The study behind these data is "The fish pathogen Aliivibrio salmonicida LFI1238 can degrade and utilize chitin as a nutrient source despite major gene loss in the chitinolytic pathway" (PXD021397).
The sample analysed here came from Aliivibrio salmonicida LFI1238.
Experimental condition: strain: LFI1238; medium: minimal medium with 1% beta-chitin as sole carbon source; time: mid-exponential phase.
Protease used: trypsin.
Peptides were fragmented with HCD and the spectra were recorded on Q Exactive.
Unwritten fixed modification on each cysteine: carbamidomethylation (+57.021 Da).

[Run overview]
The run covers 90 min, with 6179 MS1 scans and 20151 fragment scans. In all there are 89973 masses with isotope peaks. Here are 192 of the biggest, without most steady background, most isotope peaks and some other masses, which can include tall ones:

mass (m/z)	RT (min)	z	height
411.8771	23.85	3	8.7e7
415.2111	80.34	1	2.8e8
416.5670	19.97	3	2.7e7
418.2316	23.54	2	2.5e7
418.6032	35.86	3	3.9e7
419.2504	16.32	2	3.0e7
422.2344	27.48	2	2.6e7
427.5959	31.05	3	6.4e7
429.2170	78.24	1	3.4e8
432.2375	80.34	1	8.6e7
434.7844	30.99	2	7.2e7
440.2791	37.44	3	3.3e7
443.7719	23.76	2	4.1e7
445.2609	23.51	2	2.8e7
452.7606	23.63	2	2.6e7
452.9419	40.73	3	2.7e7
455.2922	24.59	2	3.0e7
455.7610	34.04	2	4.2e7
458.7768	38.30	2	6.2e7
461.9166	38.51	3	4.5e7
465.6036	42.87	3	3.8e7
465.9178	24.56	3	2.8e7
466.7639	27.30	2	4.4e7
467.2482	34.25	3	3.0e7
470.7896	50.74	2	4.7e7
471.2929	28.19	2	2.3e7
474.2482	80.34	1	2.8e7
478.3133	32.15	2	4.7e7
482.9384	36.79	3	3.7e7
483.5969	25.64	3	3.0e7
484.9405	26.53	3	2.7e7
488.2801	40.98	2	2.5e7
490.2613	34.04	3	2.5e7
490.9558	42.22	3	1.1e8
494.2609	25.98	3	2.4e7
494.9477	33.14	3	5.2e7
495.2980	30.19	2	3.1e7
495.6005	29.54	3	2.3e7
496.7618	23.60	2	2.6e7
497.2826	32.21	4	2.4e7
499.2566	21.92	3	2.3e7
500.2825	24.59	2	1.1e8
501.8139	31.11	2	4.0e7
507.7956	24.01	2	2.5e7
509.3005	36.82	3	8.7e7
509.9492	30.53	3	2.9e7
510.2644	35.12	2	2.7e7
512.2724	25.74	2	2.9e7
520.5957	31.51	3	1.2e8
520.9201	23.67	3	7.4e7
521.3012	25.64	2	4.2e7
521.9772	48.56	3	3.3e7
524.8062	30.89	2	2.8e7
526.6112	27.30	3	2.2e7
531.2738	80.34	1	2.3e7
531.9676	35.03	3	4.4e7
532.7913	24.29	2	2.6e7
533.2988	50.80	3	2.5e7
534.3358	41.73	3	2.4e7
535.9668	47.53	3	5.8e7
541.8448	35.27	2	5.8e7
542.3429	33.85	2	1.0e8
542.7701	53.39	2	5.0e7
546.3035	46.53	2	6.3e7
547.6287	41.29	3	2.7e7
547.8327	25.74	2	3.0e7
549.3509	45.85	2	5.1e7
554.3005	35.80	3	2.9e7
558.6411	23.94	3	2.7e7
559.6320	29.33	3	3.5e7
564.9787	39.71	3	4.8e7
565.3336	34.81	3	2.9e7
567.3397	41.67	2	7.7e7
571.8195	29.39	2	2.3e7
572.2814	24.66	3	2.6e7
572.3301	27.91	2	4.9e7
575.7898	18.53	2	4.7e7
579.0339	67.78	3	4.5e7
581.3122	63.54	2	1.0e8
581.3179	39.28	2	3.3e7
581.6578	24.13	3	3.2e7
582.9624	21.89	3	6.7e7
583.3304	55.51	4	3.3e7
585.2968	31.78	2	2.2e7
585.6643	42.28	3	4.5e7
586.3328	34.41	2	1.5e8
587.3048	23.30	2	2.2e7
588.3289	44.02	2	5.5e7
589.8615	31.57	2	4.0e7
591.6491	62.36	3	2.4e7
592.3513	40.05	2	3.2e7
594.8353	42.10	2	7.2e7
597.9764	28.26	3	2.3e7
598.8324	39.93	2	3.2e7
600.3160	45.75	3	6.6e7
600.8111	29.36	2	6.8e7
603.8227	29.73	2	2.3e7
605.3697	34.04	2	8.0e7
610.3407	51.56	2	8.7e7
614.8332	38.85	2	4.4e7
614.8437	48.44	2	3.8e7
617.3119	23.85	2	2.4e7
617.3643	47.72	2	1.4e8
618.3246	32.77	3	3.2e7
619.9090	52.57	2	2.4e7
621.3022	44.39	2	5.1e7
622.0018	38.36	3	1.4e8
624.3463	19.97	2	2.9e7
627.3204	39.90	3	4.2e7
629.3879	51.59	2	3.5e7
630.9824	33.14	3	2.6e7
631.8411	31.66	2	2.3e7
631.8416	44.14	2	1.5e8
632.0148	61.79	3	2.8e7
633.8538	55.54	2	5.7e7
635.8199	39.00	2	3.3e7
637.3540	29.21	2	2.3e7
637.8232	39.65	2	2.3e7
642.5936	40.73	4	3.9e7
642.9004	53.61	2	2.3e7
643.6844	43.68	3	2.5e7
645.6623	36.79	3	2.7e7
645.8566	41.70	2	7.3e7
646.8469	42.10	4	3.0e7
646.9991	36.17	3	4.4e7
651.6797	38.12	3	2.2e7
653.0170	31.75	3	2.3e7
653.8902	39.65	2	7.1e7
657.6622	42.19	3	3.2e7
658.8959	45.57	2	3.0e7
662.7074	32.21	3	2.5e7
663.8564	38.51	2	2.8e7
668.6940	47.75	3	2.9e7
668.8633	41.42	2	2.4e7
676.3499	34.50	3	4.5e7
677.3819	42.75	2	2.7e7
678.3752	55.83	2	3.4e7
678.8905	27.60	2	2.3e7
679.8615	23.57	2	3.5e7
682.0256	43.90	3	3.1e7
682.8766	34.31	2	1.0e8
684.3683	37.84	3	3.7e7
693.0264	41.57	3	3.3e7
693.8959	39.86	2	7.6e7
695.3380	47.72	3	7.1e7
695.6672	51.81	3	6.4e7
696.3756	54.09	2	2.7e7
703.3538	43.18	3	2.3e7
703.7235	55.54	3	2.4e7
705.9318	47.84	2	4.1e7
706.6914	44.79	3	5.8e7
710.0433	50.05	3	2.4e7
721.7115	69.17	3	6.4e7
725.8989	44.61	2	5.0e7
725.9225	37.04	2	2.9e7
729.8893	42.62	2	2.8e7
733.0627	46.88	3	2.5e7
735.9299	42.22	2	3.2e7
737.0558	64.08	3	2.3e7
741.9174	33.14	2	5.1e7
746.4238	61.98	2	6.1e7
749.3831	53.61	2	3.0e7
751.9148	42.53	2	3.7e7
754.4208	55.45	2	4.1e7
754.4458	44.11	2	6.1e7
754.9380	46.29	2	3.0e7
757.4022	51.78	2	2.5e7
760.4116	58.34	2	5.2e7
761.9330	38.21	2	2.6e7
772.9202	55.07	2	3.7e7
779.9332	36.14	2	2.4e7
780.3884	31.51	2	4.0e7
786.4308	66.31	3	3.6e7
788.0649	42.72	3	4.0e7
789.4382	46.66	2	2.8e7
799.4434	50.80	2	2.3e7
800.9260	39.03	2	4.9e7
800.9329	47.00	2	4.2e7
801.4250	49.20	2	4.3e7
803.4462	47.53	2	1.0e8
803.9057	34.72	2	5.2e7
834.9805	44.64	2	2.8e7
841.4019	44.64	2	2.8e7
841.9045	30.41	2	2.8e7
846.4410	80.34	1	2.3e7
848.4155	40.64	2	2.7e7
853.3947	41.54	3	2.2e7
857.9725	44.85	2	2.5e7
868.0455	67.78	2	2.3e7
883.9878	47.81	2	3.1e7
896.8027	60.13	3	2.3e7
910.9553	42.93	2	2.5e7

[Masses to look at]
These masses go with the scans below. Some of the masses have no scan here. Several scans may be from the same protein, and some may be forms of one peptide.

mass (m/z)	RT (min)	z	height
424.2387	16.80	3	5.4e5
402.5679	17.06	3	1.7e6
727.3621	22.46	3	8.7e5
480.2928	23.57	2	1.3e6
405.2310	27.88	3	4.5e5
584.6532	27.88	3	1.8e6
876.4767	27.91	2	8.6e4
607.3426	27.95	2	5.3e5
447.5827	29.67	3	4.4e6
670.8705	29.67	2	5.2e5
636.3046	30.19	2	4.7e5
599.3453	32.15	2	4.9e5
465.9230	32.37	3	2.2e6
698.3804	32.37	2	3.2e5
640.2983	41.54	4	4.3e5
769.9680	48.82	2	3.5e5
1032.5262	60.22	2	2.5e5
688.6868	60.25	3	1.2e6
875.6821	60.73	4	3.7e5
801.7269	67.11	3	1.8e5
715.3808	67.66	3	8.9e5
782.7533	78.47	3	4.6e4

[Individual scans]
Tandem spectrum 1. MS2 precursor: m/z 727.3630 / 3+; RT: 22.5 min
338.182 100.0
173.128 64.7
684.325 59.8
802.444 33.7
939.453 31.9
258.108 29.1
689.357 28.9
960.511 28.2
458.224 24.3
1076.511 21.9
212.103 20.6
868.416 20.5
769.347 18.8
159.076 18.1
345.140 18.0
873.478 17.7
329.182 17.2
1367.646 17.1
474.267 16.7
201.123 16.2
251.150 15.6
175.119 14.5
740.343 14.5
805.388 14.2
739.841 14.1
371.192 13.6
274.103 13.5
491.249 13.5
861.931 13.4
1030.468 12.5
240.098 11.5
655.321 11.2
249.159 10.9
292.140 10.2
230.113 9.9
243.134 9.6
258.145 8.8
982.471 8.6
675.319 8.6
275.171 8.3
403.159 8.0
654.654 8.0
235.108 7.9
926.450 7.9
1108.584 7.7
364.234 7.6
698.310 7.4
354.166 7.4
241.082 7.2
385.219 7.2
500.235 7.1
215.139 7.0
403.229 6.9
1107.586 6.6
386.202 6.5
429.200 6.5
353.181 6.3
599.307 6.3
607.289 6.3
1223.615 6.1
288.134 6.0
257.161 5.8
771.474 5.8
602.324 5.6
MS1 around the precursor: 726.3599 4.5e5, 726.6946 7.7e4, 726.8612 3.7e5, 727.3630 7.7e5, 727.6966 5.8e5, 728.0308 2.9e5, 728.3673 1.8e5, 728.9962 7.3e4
Annotated peaks: [(175.119, "y1+ +R"), (338.182, "y2+ +Y"), (698.310, "y6+"), (769.347, "y7+ +A"), (868.416, "y8+ +V"), (939.453, "y9+ +A"), (1076.511, "y10+ +H"), (607.289, "y11++ +H"), (1367.646, "y13+ +PG"), (684.325, "y13++"), (805.388, "y15++ +IE"), (861.931, "y16++ +I"), (926.450, "y17++ +E"), (201.123, "b2+ +SI"), (329.182, "b3+ +Q"), (458.224, "b4+ +E"), (675.319, "y13-H2O++"), (739.841, "y14-H2O++"), (1223.615, "b11-H2O+"), (173.128, "a2+"), (215.139, "internal EI-CO"), (230.113, "internal QE-CO"), (240.098, "internal QE-H2O"), (243.134, "internal EI"), (258.108, "internal QE"), (292.140, "internal PGH"), (353.181, "internal IQE-H2O"), (371.192, "internal IQE"), (429.200, "internal PGHH"), (500.235, "internal PGHHA"), (599.307, "internal PGHHAV"), (740.343, "y14-H2O++ 13C")]
Leading candidate: SIQEIIEPGHHAVATSGDYR
Reliability: almost certain, 99%

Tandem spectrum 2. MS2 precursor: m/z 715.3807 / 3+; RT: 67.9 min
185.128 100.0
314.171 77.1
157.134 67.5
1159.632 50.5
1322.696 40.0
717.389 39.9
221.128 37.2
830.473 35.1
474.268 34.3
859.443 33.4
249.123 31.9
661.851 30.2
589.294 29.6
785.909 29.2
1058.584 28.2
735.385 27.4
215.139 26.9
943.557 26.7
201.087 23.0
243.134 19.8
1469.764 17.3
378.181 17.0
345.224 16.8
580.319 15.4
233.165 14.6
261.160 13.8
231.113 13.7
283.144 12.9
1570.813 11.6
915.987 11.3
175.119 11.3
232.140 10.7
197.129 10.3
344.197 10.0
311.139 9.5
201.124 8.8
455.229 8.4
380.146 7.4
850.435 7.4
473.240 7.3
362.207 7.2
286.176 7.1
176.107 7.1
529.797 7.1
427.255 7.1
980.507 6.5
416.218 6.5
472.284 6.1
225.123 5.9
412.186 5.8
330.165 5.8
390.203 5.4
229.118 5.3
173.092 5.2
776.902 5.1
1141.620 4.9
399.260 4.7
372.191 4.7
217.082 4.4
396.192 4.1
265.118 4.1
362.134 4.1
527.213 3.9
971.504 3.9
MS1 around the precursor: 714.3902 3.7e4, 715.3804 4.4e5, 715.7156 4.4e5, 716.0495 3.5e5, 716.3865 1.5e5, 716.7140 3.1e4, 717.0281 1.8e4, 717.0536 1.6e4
Annotated peaks: [(175.119, "y1+ +R"), (232.140, "y2+ +G"), (345.224, "y3+ +L"), (474.268, "y4+ +E"), (589.294, "y5+ +D"), (717.389, "y6+ +K"), (830.473, "y7+ +L"), (943.557, "y8+ +L"), (472.284, "y8++"), (1058.584, "y9+ +D"), (529.797, "y9++"), (1159.632, "y10+ +T"), (580.319, "y10++"), (1322.696, "y11+ +Y"), (661.851, "y11++"), (1469.764, "y12+ +F"), (735.385, "y12++"), (1570.813, "y13+ +T"), (785.909, "y13++"), (859.443, "y14++ +F"), (915.987, "y15++ +L"), (980.507, "y16++ +E"), (185.128, "b2+ +LA"), (314.171, "b3+ +E"), (427.255, "b4+ +L"), (1141.620, "y10-H2O+"), (776.902, "y13-H2O++"), (850.435, "y14-H2O++"), (971.504, "y16-H2O++"), (157.134, "a2+"), (286.176, "a3+"), (399.260, "a4+"), (173.092, "internal AE-CO"), (201.087, "internal AE"), (201.124, "internal DL-CO"), (215.139, "internal EL-CO"), (217.082, "internal TD"), (221.128, "internal FT-CO"), (225.123, "internal EL-H2O"), (229.118, "internal DL"), (231.113, "internal FT-H2O"), (233.165, "internal LF-CO"), (243.134, "internal EL"), (249.123, "internal FT"), (261.160, "internal LF"), (265.118, "internal YT"), (283.144, "internal FY-CO"), (311.139, "internal FY"), (330.165, "internal TDL"), (344.197, "internal LFT-H2O"), (362.134, "internal YTD-H2O"), (362.207, "internal LFT"), (372.191, "internal ELF-H2O"), (378.181, "internal FTF-H2O"), (380.146, "internal YTD"), (390.203, "internal ELF"), (396.192, "internal FTF"), (412.186, "internal TFY"), (527.213, "internal FYTD")]
Leading candidate: LAELFTFYTDLLKDELGR
Reliability: almost certain, 99%

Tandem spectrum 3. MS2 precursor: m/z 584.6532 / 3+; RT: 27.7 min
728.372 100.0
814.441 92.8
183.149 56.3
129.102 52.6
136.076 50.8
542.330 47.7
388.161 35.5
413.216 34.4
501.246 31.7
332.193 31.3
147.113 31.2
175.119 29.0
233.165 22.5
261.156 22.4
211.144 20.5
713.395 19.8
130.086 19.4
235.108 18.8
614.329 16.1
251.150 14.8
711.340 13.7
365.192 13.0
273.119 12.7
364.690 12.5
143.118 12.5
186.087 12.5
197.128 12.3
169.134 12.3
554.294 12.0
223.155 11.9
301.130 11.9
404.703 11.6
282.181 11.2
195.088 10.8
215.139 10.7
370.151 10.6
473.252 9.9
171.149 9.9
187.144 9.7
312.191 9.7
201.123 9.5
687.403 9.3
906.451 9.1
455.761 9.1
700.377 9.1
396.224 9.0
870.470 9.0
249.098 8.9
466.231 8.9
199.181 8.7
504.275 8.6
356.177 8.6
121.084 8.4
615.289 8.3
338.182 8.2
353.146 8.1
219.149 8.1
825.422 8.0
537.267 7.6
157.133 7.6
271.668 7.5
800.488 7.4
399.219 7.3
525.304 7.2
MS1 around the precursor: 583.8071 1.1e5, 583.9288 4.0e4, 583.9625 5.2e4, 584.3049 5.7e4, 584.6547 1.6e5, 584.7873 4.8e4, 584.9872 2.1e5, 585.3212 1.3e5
Annotated peaks: [(147.113, "y1+ +K"), (261.156, "y2+ +N"), (332.193, "y3+ +A"), (542.330, "y5+ +PI"), (271.668, "y5++"), (713.395, "y7+ +GN"), (814.441, "y8+ +T"), (388.161, "b3+ +YSH"), (501.246, "b4+ +I"), (614.329, "b5+ +I"), (728.372, "b6+ +N"), (364.690, "b6++"), (825.422, "b7+ +P"), (413.216, "b7++"), (129.102, "y1-H2O+"), (130.086, "y1-NH3+"), (525.304, "y5-NH3+"), (504.275, "y10-NH3++"), (370.151, "b3-H2O+"), (711.340, "b6-NH3+"), (356.177, "b6-NH3++"), (404.703, "b7-NH3++"), (473.252, "a4+"), (700.377, "a6+"), (183.149, "internal PI-CO"), (186.087, "internal AN"), (187.144, "internal IT-CO"), (197.128, "internal IT-H2O"), (211.144, "internal PI"), (215.139, "internal IT"), (223.155, "internal HI-CO"), (251.150, "internal HI"), (273.119, "internal TGN"), (282.181, "internal PIA"), (312.191, "internal PIT"), (338.182, "internal SHI"), (396.224, "internal NPIA"), (136.076, "immonium Y")]
Leading candidate: YSHIINPITGNPIANK
Reliability: almost certain, 99%

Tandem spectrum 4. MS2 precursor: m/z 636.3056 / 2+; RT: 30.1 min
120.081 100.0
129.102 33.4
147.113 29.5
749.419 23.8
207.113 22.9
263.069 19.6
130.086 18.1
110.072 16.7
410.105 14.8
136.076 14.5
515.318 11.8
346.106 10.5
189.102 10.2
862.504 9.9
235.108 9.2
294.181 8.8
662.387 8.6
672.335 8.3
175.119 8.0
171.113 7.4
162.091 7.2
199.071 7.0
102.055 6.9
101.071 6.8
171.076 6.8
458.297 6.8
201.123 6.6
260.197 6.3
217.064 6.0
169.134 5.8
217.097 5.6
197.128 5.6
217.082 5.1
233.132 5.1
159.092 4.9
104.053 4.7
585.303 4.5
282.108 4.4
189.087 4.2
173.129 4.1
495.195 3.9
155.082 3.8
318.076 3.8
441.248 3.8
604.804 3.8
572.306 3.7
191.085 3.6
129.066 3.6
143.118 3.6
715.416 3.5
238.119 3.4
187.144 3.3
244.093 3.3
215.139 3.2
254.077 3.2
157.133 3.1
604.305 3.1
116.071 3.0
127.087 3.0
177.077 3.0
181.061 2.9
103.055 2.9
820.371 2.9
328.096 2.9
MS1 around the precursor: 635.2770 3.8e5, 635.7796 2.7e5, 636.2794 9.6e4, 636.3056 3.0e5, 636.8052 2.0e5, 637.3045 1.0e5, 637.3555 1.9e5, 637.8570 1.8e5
Annotated peaks: [(147.113, "y1+ +K"), (260.197, "y2+ +I"), (458.297, "y4+ +PT"), (515.318, "y5+ +G"), (662.387, "y6+ +F"), (749.419, "y7+ +S"), (862.504, "y8+ +I"), (263.069, "b2+ +M(+15.99)D"), (410.105, "b3+ +M(+15.99)"), (129.102, "y1-H2O+"), (130.086, "y1-NH3+"), (199.071, "b2-CH4SO+"), (346.106, "b3-CH4SO+"), (604.305, "precursor-CH4SO++"), (127.087, "internal GP-CO"), (155.082, "internal GP"), (173.129, "internal IS-CO"), (187.144, "internal TI-CO"), (197.128, "internal TI-H2O"), (201.123, "internal IS"), (207.113, "internal SF-CO"), (215.139, "internal TI"), (217.097, "internal SF-H2O"), (235.108, "internal SF"), (104.053, "immonium M"), (120.081, "immonium F"), (604.804, "precursor-CH4SO++ 13C")]
Leading candidate: M(+15.99)DM(+15.99)ISFGPTIK
Reliability: almost certain, 99%

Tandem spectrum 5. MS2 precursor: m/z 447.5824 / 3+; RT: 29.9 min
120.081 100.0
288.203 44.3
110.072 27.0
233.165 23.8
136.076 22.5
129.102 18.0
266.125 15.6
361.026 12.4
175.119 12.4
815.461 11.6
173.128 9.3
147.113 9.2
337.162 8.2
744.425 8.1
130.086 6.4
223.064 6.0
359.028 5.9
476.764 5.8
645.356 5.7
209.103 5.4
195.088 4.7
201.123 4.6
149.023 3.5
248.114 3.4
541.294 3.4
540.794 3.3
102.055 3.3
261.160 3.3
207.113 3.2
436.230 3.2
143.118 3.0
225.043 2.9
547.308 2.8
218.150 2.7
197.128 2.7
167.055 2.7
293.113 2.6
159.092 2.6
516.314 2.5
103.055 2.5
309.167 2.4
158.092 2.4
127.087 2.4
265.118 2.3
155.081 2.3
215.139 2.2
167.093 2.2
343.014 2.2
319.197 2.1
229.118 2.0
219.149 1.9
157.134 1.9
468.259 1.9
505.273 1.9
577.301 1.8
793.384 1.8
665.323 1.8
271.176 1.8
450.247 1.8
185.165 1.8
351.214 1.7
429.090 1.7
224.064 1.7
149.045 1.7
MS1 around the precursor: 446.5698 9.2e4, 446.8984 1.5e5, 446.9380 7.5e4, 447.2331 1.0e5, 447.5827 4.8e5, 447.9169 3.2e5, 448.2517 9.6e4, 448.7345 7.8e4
Annotated peaks: [(175.119, "y1+ +R"), (288.203, "y2+ +L"), (516.314, "y4+ +LD"), (645.356, "y5+ +E"), (744.425, "y6+ +V"), (815.461, "y7+ +A"), (476.764, "y8++ +H"), (505.273, "y9++ +G"), (540.794, "y10++ +A"), (261.160, "b2+ +FL"), (158.092, "y1-NH3+"), (271.176, "y2-NH3+"), (233.165, "a2+"), (167.093, "internal GH-CO"), (195.088, "internal GH"), (201.123, "internal VE-CO"), (209.103, "internal HA"), (229.118, "internal VE"), (266.125, "internal AGH"), (337.162, "internal AGHA"), (102.055, "immonium E"), (110.072, "immonium H"), (120.081, "immonium F"), (541.294, "y10++ 13C")]
Leading candidate: FLAGHAVELDLR
Reliability: almost certain, 99%

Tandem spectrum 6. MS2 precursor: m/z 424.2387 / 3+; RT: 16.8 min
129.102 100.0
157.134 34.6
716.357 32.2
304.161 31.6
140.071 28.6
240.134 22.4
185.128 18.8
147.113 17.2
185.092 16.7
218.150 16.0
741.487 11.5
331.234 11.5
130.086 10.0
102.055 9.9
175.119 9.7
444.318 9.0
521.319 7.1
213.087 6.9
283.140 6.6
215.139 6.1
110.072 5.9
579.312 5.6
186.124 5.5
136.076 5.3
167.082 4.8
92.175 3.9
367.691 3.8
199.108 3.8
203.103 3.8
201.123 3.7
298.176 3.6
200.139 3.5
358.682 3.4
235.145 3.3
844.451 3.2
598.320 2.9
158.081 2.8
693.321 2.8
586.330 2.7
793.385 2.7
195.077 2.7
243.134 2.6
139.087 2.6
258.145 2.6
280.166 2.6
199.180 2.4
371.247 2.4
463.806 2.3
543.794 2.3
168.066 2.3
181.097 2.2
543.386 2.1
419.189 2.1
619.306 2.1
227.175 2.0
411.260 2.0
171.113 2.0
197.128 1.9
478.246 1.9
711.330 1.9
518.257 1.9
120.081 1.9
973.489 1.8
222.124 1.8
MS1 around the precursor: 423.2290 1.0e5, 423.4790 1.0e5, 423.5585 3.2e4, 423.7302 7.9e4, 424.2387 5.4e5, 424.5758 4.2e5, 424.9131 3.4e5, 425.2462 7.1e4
Annotated peaks: [(175.119, "y1+ +R"), (304.161, "y2+ +E"), (419.189, "y3+ +D"), (518.257, "y4+ +V"), (619.306, "y5+ +T"), (716.357, "y6+ +P"), (358.682, "y6++"), (844.451, "y7+ +K"), (973.489, "y8+ +E"), (543.794, "y9++ +I"), (579.312, "y10++ +A"), (185.128, "b2+ +IA"), (478.246, "y8-H2O++"), (157.134, "a2+"), (280.166, "internal PTV-H2O"), (298.176, "internal PTV"), (102.055, "immonium E")]
Leading candidate: IAIEKPTVDER
Reliability: almost certain, 99%

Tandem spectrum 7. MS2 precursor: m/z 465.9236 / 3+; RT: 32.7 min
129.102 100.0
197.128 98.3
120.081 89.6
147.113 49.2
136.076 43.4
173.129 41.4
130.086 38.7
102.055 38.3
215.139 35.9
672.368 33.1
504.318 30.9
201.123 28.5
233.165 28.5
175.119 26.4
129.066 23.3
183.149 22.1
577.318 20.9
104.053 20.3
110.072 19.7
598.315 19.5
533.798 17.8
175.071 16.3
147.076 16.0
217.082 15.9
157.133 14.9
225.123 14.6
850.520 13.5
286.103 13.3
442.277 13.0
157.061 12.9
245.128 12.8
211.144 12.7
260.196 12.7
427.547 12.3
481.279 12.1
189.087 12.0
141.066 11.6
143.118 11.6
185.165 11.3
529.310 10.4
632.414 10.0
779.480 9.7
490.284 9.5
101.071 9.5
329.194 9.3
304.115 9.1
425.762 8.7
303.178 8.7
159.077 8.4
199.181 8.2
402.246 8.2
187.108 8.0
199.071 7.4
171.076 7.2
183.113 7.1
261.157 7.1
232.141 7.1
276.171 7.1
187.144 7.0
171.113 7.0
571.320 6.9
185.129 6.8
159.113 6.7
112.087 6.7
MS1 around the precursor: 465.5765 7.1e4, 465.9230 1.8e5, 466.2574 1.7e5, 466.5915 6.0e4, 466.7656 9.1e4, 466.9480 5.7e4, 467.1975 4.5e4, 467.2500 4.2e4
Annotated peaks: [(147.113, "y1+ +K"), (260.196, "y2+ +L"), (504.318, "y4+ +PF"), (632.414, "y5+ +K"), (779.480, "y6+ +F"), (850.520, "y7+ +A"), (425.762, "y7++"), (490.284, "y8++ +E"), (533.798, "y9++ +S"), (577.318, "y10++ +S"), (129.102, "y1-H2O+"), (130.086, "y1-NH3+"), (481.279, "y8-H2O++"), (225.123, "b2-H2O+"), (102.055, "a1+"), (215.139, "a2+"), (286.103, "internal SSE-H2O"), (304.115, "internal SSE"), (120.081, "immonium F")]
Leading candidate: ELSSEAFKPFLK
Reliability: almost certain, 99%

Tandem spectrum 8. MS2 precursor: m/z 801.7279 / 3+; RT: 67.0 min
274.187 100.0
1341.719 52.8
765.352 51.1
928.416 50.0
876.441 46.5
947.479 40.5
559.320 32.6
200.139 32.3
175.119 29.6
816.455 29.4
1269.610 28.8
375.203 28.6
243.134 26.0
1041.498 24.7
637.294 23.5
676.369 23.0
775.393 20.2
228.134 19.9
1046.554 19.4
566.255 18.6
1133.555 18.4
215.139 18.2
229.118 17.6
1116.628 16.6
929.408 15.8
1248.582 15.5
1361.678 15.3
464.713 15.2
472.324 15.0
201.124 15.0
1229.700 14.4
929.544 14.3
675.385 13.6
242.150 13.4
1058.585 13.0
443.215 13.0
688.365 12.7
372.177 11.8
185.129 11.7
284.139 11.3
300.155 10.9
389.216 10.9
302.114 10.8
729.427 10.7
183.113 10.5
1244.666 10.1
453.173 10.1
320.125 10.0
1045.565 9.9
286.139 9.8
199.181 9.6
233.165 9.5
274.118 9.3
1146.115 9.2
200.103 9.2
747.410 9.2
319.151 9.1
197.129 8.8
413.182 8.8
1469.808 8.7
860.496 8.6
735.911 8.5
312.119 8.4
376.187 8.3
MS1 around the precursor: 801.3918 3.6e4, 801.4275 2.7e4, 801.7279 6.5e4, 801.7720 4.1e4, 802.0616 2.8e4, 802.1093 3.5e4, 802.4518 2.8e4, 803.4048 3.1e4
Annotated peaks: [(175.119, "y1+ +R"), (274.187, "y2+ +V"), (389.216, "y3+ +D"), (559.320, "y5+ +GL"), (688.365, "y6+ +E"), (775.393, "y7+ +S"), (876.441, "y8+ +T"), (947.479, "y9+ +A"), (1133.555, "y10+ +W"), (1248.582, "y11+ +D"), (1361.678, "y12+ +I"), (453.173, "b4+"), (566.255, "b5+ +L"), (637.294, "b6+ +A"), (319.151, "b6++"), (765.352, "b7+ +Q"), (928.416, "b8+ +Y"), (464.713, "b8++"), (1041.498, "b9+ +I"), (1269.610, "b11+ +ID"), (185.129, "internal AL"), (200.103, "internal AQ"), (201.124, "internal ID-CO"), (229.118, "internal ID"), (274.118, "internal DW-CO"), (286.139, "internal GLD"), (300.155, "internal DAL"), (302.114, "internal DW")]
Leading candidate: HEDALAQYIIDWATSEGLDVR selected as M+1
Reliability: almost certain, 99%

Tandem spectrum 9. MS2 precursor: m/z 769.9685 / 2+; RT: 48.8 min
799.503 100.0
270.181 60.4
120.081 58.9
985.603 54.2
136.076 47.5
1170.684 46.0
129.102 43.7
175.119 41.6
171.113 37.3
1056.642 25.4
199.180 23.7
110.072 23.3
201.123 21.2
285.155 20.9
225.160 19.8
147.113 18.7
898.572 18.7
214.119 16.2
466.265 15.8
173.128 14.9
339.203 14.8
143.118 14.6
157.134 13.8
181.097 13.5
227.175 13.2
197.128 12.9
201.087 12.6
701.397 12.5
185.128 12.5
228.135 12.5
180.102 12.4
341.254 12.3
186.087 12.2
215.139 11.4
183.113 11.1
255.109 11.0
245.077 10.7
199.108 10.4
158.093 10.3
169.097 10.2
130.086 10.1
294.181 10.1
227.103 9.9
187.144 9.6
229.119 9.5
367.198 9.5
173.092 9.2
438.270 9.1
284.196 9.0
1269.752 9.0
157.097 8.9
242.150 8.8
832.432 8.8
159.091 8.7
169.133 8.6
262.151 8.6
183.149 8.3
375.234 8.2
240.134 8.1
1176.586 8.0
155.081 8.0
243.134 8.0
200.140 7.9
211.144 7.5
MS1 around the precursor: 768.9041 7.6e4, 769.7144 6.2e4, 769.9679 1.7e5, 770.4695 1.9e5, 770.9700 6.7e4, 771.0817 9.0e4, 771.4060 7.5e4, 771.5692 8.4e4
Annotated peaks: [(175.119, "y1+ +R"), (262.151, "y2+ +S"), (375.234, "y3+ +L"), (799.503, "y7+"), (898.572, "y8+ +V"), (985.603, "y9+ +S"), (1056.642, "y10+ +A"), (1170.684, "y11+ +N"), (1269.752, "y12+ +V"), (171.113, "b2+ +LG"), (270.181, "b3+ +V"), (158.093, "y1-NH3+"), (466.265, "b5-NH3+"), (143.118, "a2+"), (285.155, "internal VNA")]
Leading candidate: LGVVNASVPLTILSR
Reliability: almost certain, 99%

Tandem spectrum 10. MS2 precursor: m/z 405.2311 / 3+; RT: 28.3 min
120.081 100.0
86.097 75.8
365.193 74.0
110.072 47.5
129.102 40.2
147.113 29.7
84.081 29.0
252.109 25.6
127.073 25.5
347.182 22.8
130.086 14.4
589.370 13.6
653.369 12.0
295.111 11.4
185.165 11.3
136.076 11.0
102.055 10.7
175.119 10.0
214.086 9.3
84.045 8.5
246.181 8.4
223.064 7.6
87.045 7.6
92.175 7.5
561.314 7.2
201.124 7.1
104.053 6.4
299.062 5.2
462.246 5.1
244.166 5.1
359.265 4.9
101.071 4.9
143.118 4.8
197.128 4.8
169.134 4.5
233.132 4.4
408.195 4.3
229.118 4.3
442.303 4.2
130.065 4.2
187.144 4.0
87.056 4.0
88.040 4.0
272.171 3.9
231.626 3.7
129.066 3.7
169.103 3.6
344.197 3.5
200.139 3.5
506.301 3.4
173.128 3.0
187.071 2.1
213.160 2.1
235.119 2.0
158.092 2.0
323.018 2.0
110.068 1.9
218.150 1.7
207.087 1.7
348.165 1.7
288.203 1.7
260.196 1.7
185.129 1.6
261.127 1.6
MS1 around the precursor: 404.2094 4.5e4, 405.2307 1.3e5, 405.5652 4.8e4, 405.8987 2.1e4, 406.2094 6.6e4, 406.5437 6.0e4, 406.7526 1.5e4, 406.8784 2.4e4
Annotated peaks: [(147.113, "y1+ +K"), (246.181, "y2+ +V"), (359.265, "y3+ +I"), (506.301, "y4+ +M(+15.99)"), (653.369, "y5+ +F"), (252.109, "b2+ +HN"), (365.193, "b3+ +I"), (462.246, "b4+ +P"), (231.626, "b4++"), (561.314, "b5+ +V"), (129.102, "y1-H2O+"), (130.086, "y1-NH3+"), (442.303, "y4-CH4SO+"), (589.370, "y5-CH4SO+"), (347.182, "b3-H2O+"), (348.165, "b3-NH3+"), (169.134, "internal PV-CO"), (185.165, "internal IV-CO"), (197.128, "internal PV"), (213.160, "internal IV"), (233.132, "internal M(+15.99)I-CO"), (261.127, "internal M(+15.99)I"), (295.111, "internal FM(+15.99)"), (344.197, "internal PVF"), (408.195, "internal FM(+15.99)I"), (84.081, "immonium K-NH3"), (86.097, "immonium L/I"), (87.056, "immonium N"), (104.053, "immonium M"), (110.072, "immonium H"), (120.081, "immonium F")]
Leading candidate: HNIPVFM(+15.99)IVK
Reliability: almost certain, 99%

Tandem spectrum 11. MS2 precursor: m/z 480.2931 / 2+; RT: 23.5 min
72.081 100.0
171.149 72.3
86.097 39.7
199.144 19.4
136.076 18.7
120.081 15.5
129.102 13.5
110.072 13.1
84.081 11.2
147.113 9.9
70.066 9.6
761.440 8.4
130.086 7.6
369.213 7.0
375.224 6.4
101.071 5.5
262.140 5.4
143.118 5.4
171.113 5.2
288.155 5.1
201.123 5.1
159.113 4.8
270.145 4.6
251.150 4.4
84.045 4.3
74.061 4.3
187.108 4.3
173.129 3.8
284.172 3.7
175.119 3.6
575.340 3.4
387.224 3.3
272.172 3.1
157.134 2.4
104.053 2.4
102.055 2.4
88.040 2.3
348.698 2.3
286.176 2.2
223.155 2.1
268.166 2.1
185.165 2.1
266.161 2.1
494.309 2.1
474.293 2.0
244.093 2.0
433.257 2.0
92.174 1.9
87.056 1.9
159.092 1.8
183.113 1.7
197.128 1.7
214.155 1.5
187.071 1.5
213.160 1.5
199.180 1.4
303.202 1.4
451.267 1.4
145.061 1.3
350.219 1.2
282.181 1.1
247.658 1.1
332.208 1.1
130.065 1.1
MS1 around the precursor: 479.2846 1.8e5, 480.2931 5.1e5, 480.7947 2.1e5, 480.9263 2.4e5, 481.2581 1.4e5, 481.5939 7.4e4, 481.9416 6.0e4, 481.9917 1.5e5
Annotated peaks: [(147.113, "y1+ +K"), (262.140, "y2+ +D"), (375.224, "y3+ +L"), (474.293, "y4+ +V"), (575.340, "y5+ +T"), (761.440, "y7+ +SV"), (199.144, "b2+ +VV"), (286.176, "b3+ +S"), (129.102, "y1-H2O+"), (130.086, "y1-NH3+"), (268.166, "b3-H2O+"), (171.149, "a2+"), (159.113, "internal VS-CO"), (173.129, "internal VT-CO"), (183.113, "internal VT-H2O"), (185.165, "internal VL-CO"), (187.108, "internal VS"), (201.123, "internal VT"), (213.160, "internal VL"), (270.145, "internal SVT-H2O"), (288.155, "internal SVT"), (387.224, "internal VSVT"), (72.081, "immonium V"), (74.061, "immonium T"), (84.081, "immonium K-NH3"), (86.097, "immonium L/I"), (88.040, "immonium D")]
Leading candidate: VVSVTVLDK
Reliability: almost certain, 99%

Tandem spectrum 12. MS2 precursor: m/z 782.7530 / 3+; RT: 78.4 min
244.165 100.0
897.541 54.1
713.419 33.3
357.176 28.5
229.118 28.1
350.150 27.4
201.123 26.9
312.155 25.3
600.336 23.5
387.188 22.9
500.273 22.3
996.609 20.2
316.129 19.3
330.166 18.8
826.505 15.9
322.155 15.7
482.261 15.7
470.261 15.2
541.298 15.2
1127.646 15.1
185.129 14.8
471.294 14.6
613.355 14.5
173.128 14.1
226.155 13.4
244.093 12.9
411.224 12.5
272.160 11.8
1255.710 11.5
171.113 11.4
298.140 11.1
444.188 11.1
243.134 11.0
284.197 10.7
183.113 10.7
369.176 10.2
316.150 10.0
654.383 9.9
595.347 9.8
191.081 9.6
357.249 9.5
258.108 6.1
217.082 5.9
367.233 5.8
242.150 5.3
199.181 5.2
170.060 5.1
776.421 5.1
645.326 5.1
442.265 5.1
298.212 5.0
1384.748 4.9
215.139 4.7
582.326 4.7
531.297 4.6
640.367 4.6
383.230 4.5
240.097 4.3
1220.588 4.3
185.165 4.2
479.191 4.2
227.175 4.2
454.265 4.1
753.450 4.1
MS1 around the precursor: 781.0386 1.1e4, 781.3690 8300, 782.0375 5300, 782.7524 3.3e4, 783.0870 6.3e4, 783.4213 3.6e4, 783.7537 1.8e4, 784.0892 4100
Annotated peaks: [(244.165, "y2+ +PK"), (357.249, "y3+ +I"), (471.294, "y4+ +N"), (600.336, "y5+ +E"), (713.419, "y6+ +L"), (826.505, "y7+ +I"), (897.541, "y8+ +A"), (996.609, "y9+ +V"), (1127.646, "y10+ +M"), (1255.710, "y11+ +Q"), (1384.748, "y12+ +E"), (229.118, "b2+ +ID"), (330.166, "b3+ +T"), (500.273, "b5+ +VA"), (613.355, "b6+ +L"), (776.421, "b7+ +Y"), (226.155, "y2-H2O+"), (454.265, "y4-NH3+"), (582.326, "y5-H2O+"), (312.155, "b3-H2O+"), (411.224, "b4-H2O+"), (482.261, "b5-H2O+"), (595.347, "b6-H2O+"), (201.123, "a2+"), (171.113, "internal VA"), (185.129, "internal AL"), (199.181, "internal IL-CO"), (215.139, "internal LE-CO"), (217.082, "internal DT"), (227.175, "internal IL"), (240.097, "internal EQ-H2O"), (243.134, "internal LE"), (244.093, "internal EN"), (258.108, "internal EQ"), (272.160, "internal TVA"), (284.197, "internal VAL"), (298.140, "internal DTV-H2O"), (298.212, "internal AIL"), (316.129, "internal WE"), (316.150, "internal DTV"), (322.155, "internal YW-CO"), (350.150, "internal YW"), (357.176, "internal LEN"), (387.188, "internal DTVA"), (444.188, "internal WEQ"), (470.261, "internal ILEN"), (479.191, "internal YWE")]
Leading candidate: IDTVALYWEQMVAILENIPK
Reliability: almost certain, 99%

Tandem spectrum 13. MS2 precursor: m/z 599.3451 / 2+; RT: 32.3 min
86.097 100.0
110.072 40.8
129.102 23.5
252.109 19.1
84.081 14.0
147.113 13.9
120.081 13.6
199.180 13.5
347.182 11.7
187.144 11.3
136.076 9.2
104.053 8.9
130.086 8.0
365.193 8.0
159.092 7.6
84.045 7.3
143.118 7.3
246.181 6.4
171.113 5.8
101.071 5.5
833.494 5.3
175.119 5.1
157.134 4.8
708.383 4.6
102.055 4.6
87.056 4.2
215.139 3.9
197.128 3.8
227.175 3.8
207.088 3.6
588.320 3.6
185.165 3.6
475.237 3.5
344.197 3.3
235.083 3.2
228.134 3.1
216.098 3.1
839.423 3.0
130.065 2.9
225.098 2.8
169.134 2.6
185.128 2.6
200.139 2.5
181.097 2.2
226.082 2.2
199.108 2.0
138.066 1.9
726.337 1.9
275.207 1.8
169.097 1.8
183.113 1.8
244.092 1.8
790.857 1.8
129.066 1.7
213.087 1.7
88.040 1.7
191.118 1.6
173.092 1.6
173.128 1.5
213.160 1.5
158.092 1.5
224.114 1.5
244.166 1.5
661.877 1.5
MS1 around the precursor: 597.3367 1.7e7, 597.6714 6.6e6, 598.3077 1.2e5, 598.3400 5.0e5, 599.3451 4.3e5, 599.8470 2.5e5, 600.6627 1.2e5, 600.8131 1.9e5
Relative to scan 10, this peptide measures about 16.00 Da lighter. Recurring here: that scan's b2+, b3+, y1+ and y2+.
Annotated peaks: [(147.113, "y1+ +K"), (246.181, "y2+ +V"), (833.494, "y7+"), (252.109, "b2+ +HN"), (365.193, "b3+ +I"), (708.383, "b6+ +PVF"), (839.423, "b7+ +M"), (129.102, "y1-H2O+"), (130.086, "y1-NH3+"), (235.083, "b2-NH3+"), (347.182, "b3-H2O+"), (224.114, "a2+"), (169.134, "internal PV-CO"), (185.165, "internal IV-CO"), (197.128, "internal PV"), (200.139, "internal NI-CO"), (213.160, "internal IV"), (228.134, "internal NI"), (344.197, "internal PVF"), (475.237, "internal PVFM"), (588.320, "internal PVFMI"), (84.081, "immonium K-NH3"), (86.097, "immonium L/I"), (87.056, "immonium N"), (104.053, "immonium M"), (110.072, "immonium H"), (120.081, "immonium F")]
Leading candidate: HNIPVFMIVK
Reliability: almost certain, 99%

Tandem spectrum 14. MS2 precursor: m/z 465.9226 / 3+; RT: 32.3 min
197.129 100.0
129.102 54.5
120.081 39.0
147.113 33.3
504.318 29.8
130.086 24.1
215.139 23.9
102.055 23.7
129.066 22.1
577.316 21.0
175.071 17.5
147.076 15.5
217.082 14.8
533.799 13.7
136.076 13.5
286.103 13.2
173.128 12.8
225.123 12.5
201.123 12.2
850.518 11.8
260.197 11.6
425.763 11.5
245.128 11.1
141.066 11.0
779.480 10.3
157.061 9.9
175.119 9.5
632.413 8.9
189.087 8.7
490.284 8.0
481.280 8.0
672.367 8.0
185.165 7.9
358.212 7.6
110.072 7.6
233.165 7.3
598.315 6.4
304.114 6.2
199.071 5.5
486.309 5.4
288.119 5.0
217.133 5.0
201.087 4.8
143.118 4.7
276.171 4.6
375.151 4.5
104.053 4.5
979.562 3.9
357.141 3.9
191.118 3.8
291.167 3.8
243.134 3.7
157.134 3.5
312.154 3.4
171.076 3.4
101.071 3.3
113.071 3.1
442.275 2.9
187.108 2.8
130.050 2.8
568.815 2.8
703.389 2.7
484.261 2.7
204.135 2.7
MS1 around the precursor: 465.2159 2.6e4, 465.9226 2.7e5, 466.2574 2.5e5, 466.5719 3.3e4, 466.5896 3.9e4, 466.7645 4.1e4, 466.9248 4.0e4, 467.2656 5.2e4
Same precursor as scan 7 and at about the same time. Shared peaks include scan 7's y4+, y5+, y6+, y7+, y7++, y8++, y9++ and y10++.
Annotated peaks: [(147.113, "y1+ +K"), (260.197, "y2+ +L"), (204.135, "y3++ +F"), (504.318, "y4+ +P"), (632.413, "y5+ +K"), (779.480, "y6+ +F"), (850.518, "y7+ +A"), (425.763, "y7++"), (979.562, "y8+ +E"), (490.284, "y8++"), (533.799, "y9++ +S"), (577.316, "y10++ +S"), (243.134, "b2+ +EL"), (129.102, "y1-H2O+"), (130.086, "y1-NH3+"), (486.309, "y4-H2O+"), (481.280, "y8-H2O++"), (225.123, "b2-H2O+"), (312.154, "b3-H2O+"), (102.055, "a1+"), (215.139, "a2+"), (286.103, "internal SSE-H2O"), (288.119, "internal SEA"), (304.114, "internal SSE"), (358.212, "internal PFL"), (375.151, "internal SSEA"), (120.081, "immonium F")]
Leading candidate: ELSSEAFKPFLK
Reliability: almost certain, 99%

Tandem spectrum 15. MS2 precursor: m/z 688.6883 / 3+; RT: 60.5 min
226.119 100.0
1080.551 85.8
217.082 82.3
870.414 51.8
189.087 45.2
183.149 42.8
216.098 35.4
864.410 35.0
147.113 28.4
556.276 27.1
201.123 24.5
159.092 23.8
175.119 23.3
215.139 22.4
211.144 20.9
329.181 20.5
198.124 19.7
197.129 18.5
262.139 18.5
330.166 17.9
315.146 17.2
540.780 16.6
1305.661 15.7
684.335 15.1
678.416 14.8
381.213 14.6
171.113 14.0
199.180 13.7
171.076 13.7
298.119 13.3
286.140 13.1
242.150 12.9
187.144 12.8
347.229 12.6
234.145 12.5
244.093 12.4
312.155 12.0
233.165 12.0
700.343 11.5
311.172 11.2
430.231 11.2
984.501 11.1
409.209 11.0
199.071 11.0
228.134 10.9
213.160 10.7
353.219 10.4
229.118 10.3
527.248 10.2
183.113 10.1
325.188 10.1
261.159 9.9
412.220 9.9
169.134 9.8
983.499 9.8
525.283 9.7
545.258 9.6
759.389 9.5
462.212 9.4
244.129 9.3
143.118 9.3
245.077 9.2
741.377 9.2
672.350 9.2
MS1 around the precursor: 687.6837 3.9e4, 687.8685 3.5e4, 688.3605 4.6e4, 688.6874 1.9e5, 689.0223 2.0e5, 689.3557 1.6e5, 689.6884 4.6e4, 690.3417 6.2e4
Annotated peaks: [(147.113, "y1+ +K"), (262.139, "y2+ +D"), (409.209, "y3+ +F"), (556.276, "y4+ +F"), (684.335, "y5+ +Q"), (870.414, "y6+ +W"), (983.499, "y7+ +I"), (1080.551, "y8+ +P"), (540.780, "y8++"), (1305.661, "y10+ +PQ"), (217.082, "b2+ +SE"), (330.166, "b3+ +I"), (545.258, "b5+ +SQ"), (759.389, "b7+ +LT"), (984.501, "b9+ +PQ"), (244.129, "y2-H2O+"), (199.071, "b2-H2O+"), (312.155, "b3-H2O+"), (527.248, "b5-H2O+"), (741.377, "b7-H2O+"), (189.087, "a2+"), (183.113, "internal IS-H2O"), (183.149, "internal PI-CO"), (187.144, "internal LT-CO"), (197.129, "internal LT-H2O"), (198.124, "internal PQ-CO"), (201.123, "internal IS"), (211.144, "internal PI"), (215.139, "internal LT"), (216.098, "internal SQ"), (226.119, "internal PQ"), (242.150, "internal QL"), (311.172, "internal ISQ-H2O"), (315.146, "internal WQ"), (329.181, "internal ISQ"), (430.231, "internal SQLT"), (462.212, "internal WQF"), (525.283, "internal QPIW"), (672.350, "internal PIWQF"), (159.092, "immonium W")]
Leading candidate: SEISQLTPQPIWQFFDK
Reliability: almost certain, 99%

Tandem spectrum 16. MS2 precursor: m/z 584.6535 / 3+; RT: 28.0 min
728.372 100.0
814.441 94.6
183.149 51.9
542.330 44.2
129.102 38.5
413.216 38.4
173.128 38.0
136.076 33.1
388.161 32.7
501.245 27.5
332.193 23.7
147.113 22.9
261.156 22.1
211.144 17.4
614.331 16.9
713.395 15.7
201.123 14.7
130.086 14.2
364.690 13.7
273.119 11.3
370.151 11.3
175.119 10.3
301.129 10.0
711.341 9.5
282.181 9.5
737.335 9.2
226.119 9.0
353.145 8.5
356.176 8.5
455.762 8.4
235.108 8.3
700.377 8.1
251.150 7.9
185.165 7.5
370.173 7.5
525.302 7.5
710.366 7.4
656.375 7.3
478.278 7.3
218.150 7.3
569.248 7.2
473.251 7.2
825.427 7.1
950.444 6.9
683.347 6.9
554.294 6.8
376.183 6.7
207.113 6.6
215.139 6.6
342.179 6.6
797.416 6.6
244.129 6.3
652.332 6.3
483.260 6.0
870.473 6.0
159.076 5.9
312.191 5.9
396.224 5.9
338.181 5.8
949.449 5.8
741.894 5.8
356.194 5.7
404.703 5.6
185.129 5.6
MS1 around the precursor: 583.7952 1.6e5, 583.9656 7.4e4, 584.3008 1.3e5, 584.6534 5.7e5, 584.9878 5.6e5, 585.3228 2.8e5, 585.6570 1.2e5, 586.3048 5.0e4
Same precursor as scan 3 and at about the same time. The peaks in common include scan 3's b7+, b7++, y1+, y2+, y3+, y5+, y7+ and y8+.
Annotated peaks: [(147.113, "y1+ +K"), (261.156, "y2+ +N"), (332.193, "y3+ +A"), (542.330, "y5+ +PI"), (656.375, "y6+ +N"), (713.395, "y7+ +G"), (814.441, "y8+ +T"), (388.161, "b3+ +YSH"), (501.245, "b4+ +I"), (614.331, "b5+ +I"), (728.372, "b6+ +N"), (364.690, "b6++"), (825.427, "b7+ +P"), (413.216, "b7++"), (129.102, "y1-H2O+"), (130.086, "y1-NH3+"), (244.129, "y2-NH3+"), (525.302, "y5-NH3+"), (797.416, "y8-NH3+"), (370.151, "b3-H2O+"), (710.366, "b6-H2O+"), (711.341, "b6-NH3+"), (356.176, "b6-NH3++"), (404.703, "b7-NH3++"), (473.251, "a4+"), (700.377, "a6+"), (159.076, "internal TG"), (183.149, "internal PI-CO"), (185.129, "internal IA"), (211.144, "internal PI"), (215.139, "internal IT"), (251.150, "internal HI"), (273.119, "internal TGN"), (282.181, "internal PIA"), (312.191, "internal PIT"), (338.181, "internal SHI"), (370.173, "internal TGNP"), (396.224, "internal NPIA"), (478.278, "internal HIIN"), (483.260, "internal PITGN"), (136.076, "immonium Y")]
Leading candidate: YSHIINPITGNPIANK
Reliability: almost certain, 99%

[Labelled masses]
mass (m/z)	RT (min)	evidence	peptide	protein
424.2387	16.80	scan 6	IAIEKPTVDER	FAD:protein FMN transferase (B6EIC9)
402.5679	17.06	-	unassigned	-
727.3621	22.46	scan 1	SIQEIIEPGHHAVATSGDYR	FAD:protein FMN transferase (B6EIC9)
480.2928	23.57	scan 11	VVSVTVLDK	FAD:protein FMN transferase (B6EIC9)
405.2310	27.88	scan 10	HNIPVFM(+15.99)IVK	FAD:protein FMN transferase (B6EIC9)
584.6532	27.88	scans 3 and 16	YSHIINPITGNPIANK	FAD:protein FMN transferase (B6EIC9)
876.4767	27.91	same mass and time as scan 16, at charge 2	YSHIINPITGNPIANK	FAD:protein FMN transferase (B6EIC9)
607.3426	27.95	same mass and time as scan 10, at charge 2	HNIPVFM(+15.99)IVK	FAD:protein FMN transferase (B6EIC9)
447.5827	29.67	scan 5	FLAGHAVELDLR	Cytosol non-specific dipeptidase (B6EIE7)
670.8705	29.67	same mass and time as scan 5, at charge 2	FLAGHAVELDLR	Cytosol non-specific dipeptidase (B6EIE7)
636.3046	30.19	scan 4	M(+15.99)DM(+15.99)ISFGPTIK	Cytosol non-specific dipeptidase (B6EIE7)
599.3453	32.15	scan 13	HNIPVFMIVK	FAD:protein FMN transferase (B6EIC9)
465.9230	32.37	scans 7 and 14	ELSSEAFKPFLK	FAD:protein FMN transferase (B6EIC9)
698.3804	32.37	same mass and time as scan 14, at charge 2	ELSSEAFKPFLK	FAD:protein FMN transferase (B6EIC9)
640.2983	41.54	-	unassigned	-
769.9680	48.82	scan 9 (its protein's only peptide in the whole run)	LGVVNASVPLTILSR	fadJ (rests on one peptide)
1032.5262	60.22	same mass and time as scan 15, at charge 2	SEISQLTPQPIWQFFDK	Cytosol non-specific dipeptidase (B6EIE7)
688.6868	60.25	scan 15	SEISQLTPQPIWQFFDK	Cytosol non-specific dipeptidase (B6EIE7)
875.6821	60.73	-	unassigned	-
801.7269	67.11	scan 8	HEDALAQYIIDWATSEGLDVR selected as M+1	Cytosol non-specific dipeptidase (B6EIE7)
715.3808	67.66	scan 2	LAELFTFYTDLLKDELGR	Cytosol non-specific dipeptidase (B6EIE7)
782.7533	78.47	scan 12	IDTVALYWEQMVAILENIPK	Cytosol non-specific dipeptidase (B6EIE7)

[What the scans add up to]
- Scans 1, 3, 6, 7, 10, 11, 13, 14 and 16: 6 peptides of FAD:protein FMN transferase (VSAL_I0955, B6EIC9). These scans cover residues 227-257, 267-291, 318-327 and 334-345 of its 345 residues.
- Scans 2, 4, 5, 8, 12 and 15: 6 peptides of Cytosol non-specific dipeptidase (VSAL_I0973, B6EIE7). These scans cover residues 2-18, 28-48, 234-245, 276-293, 443-453 and 464-483 of its 484 residues.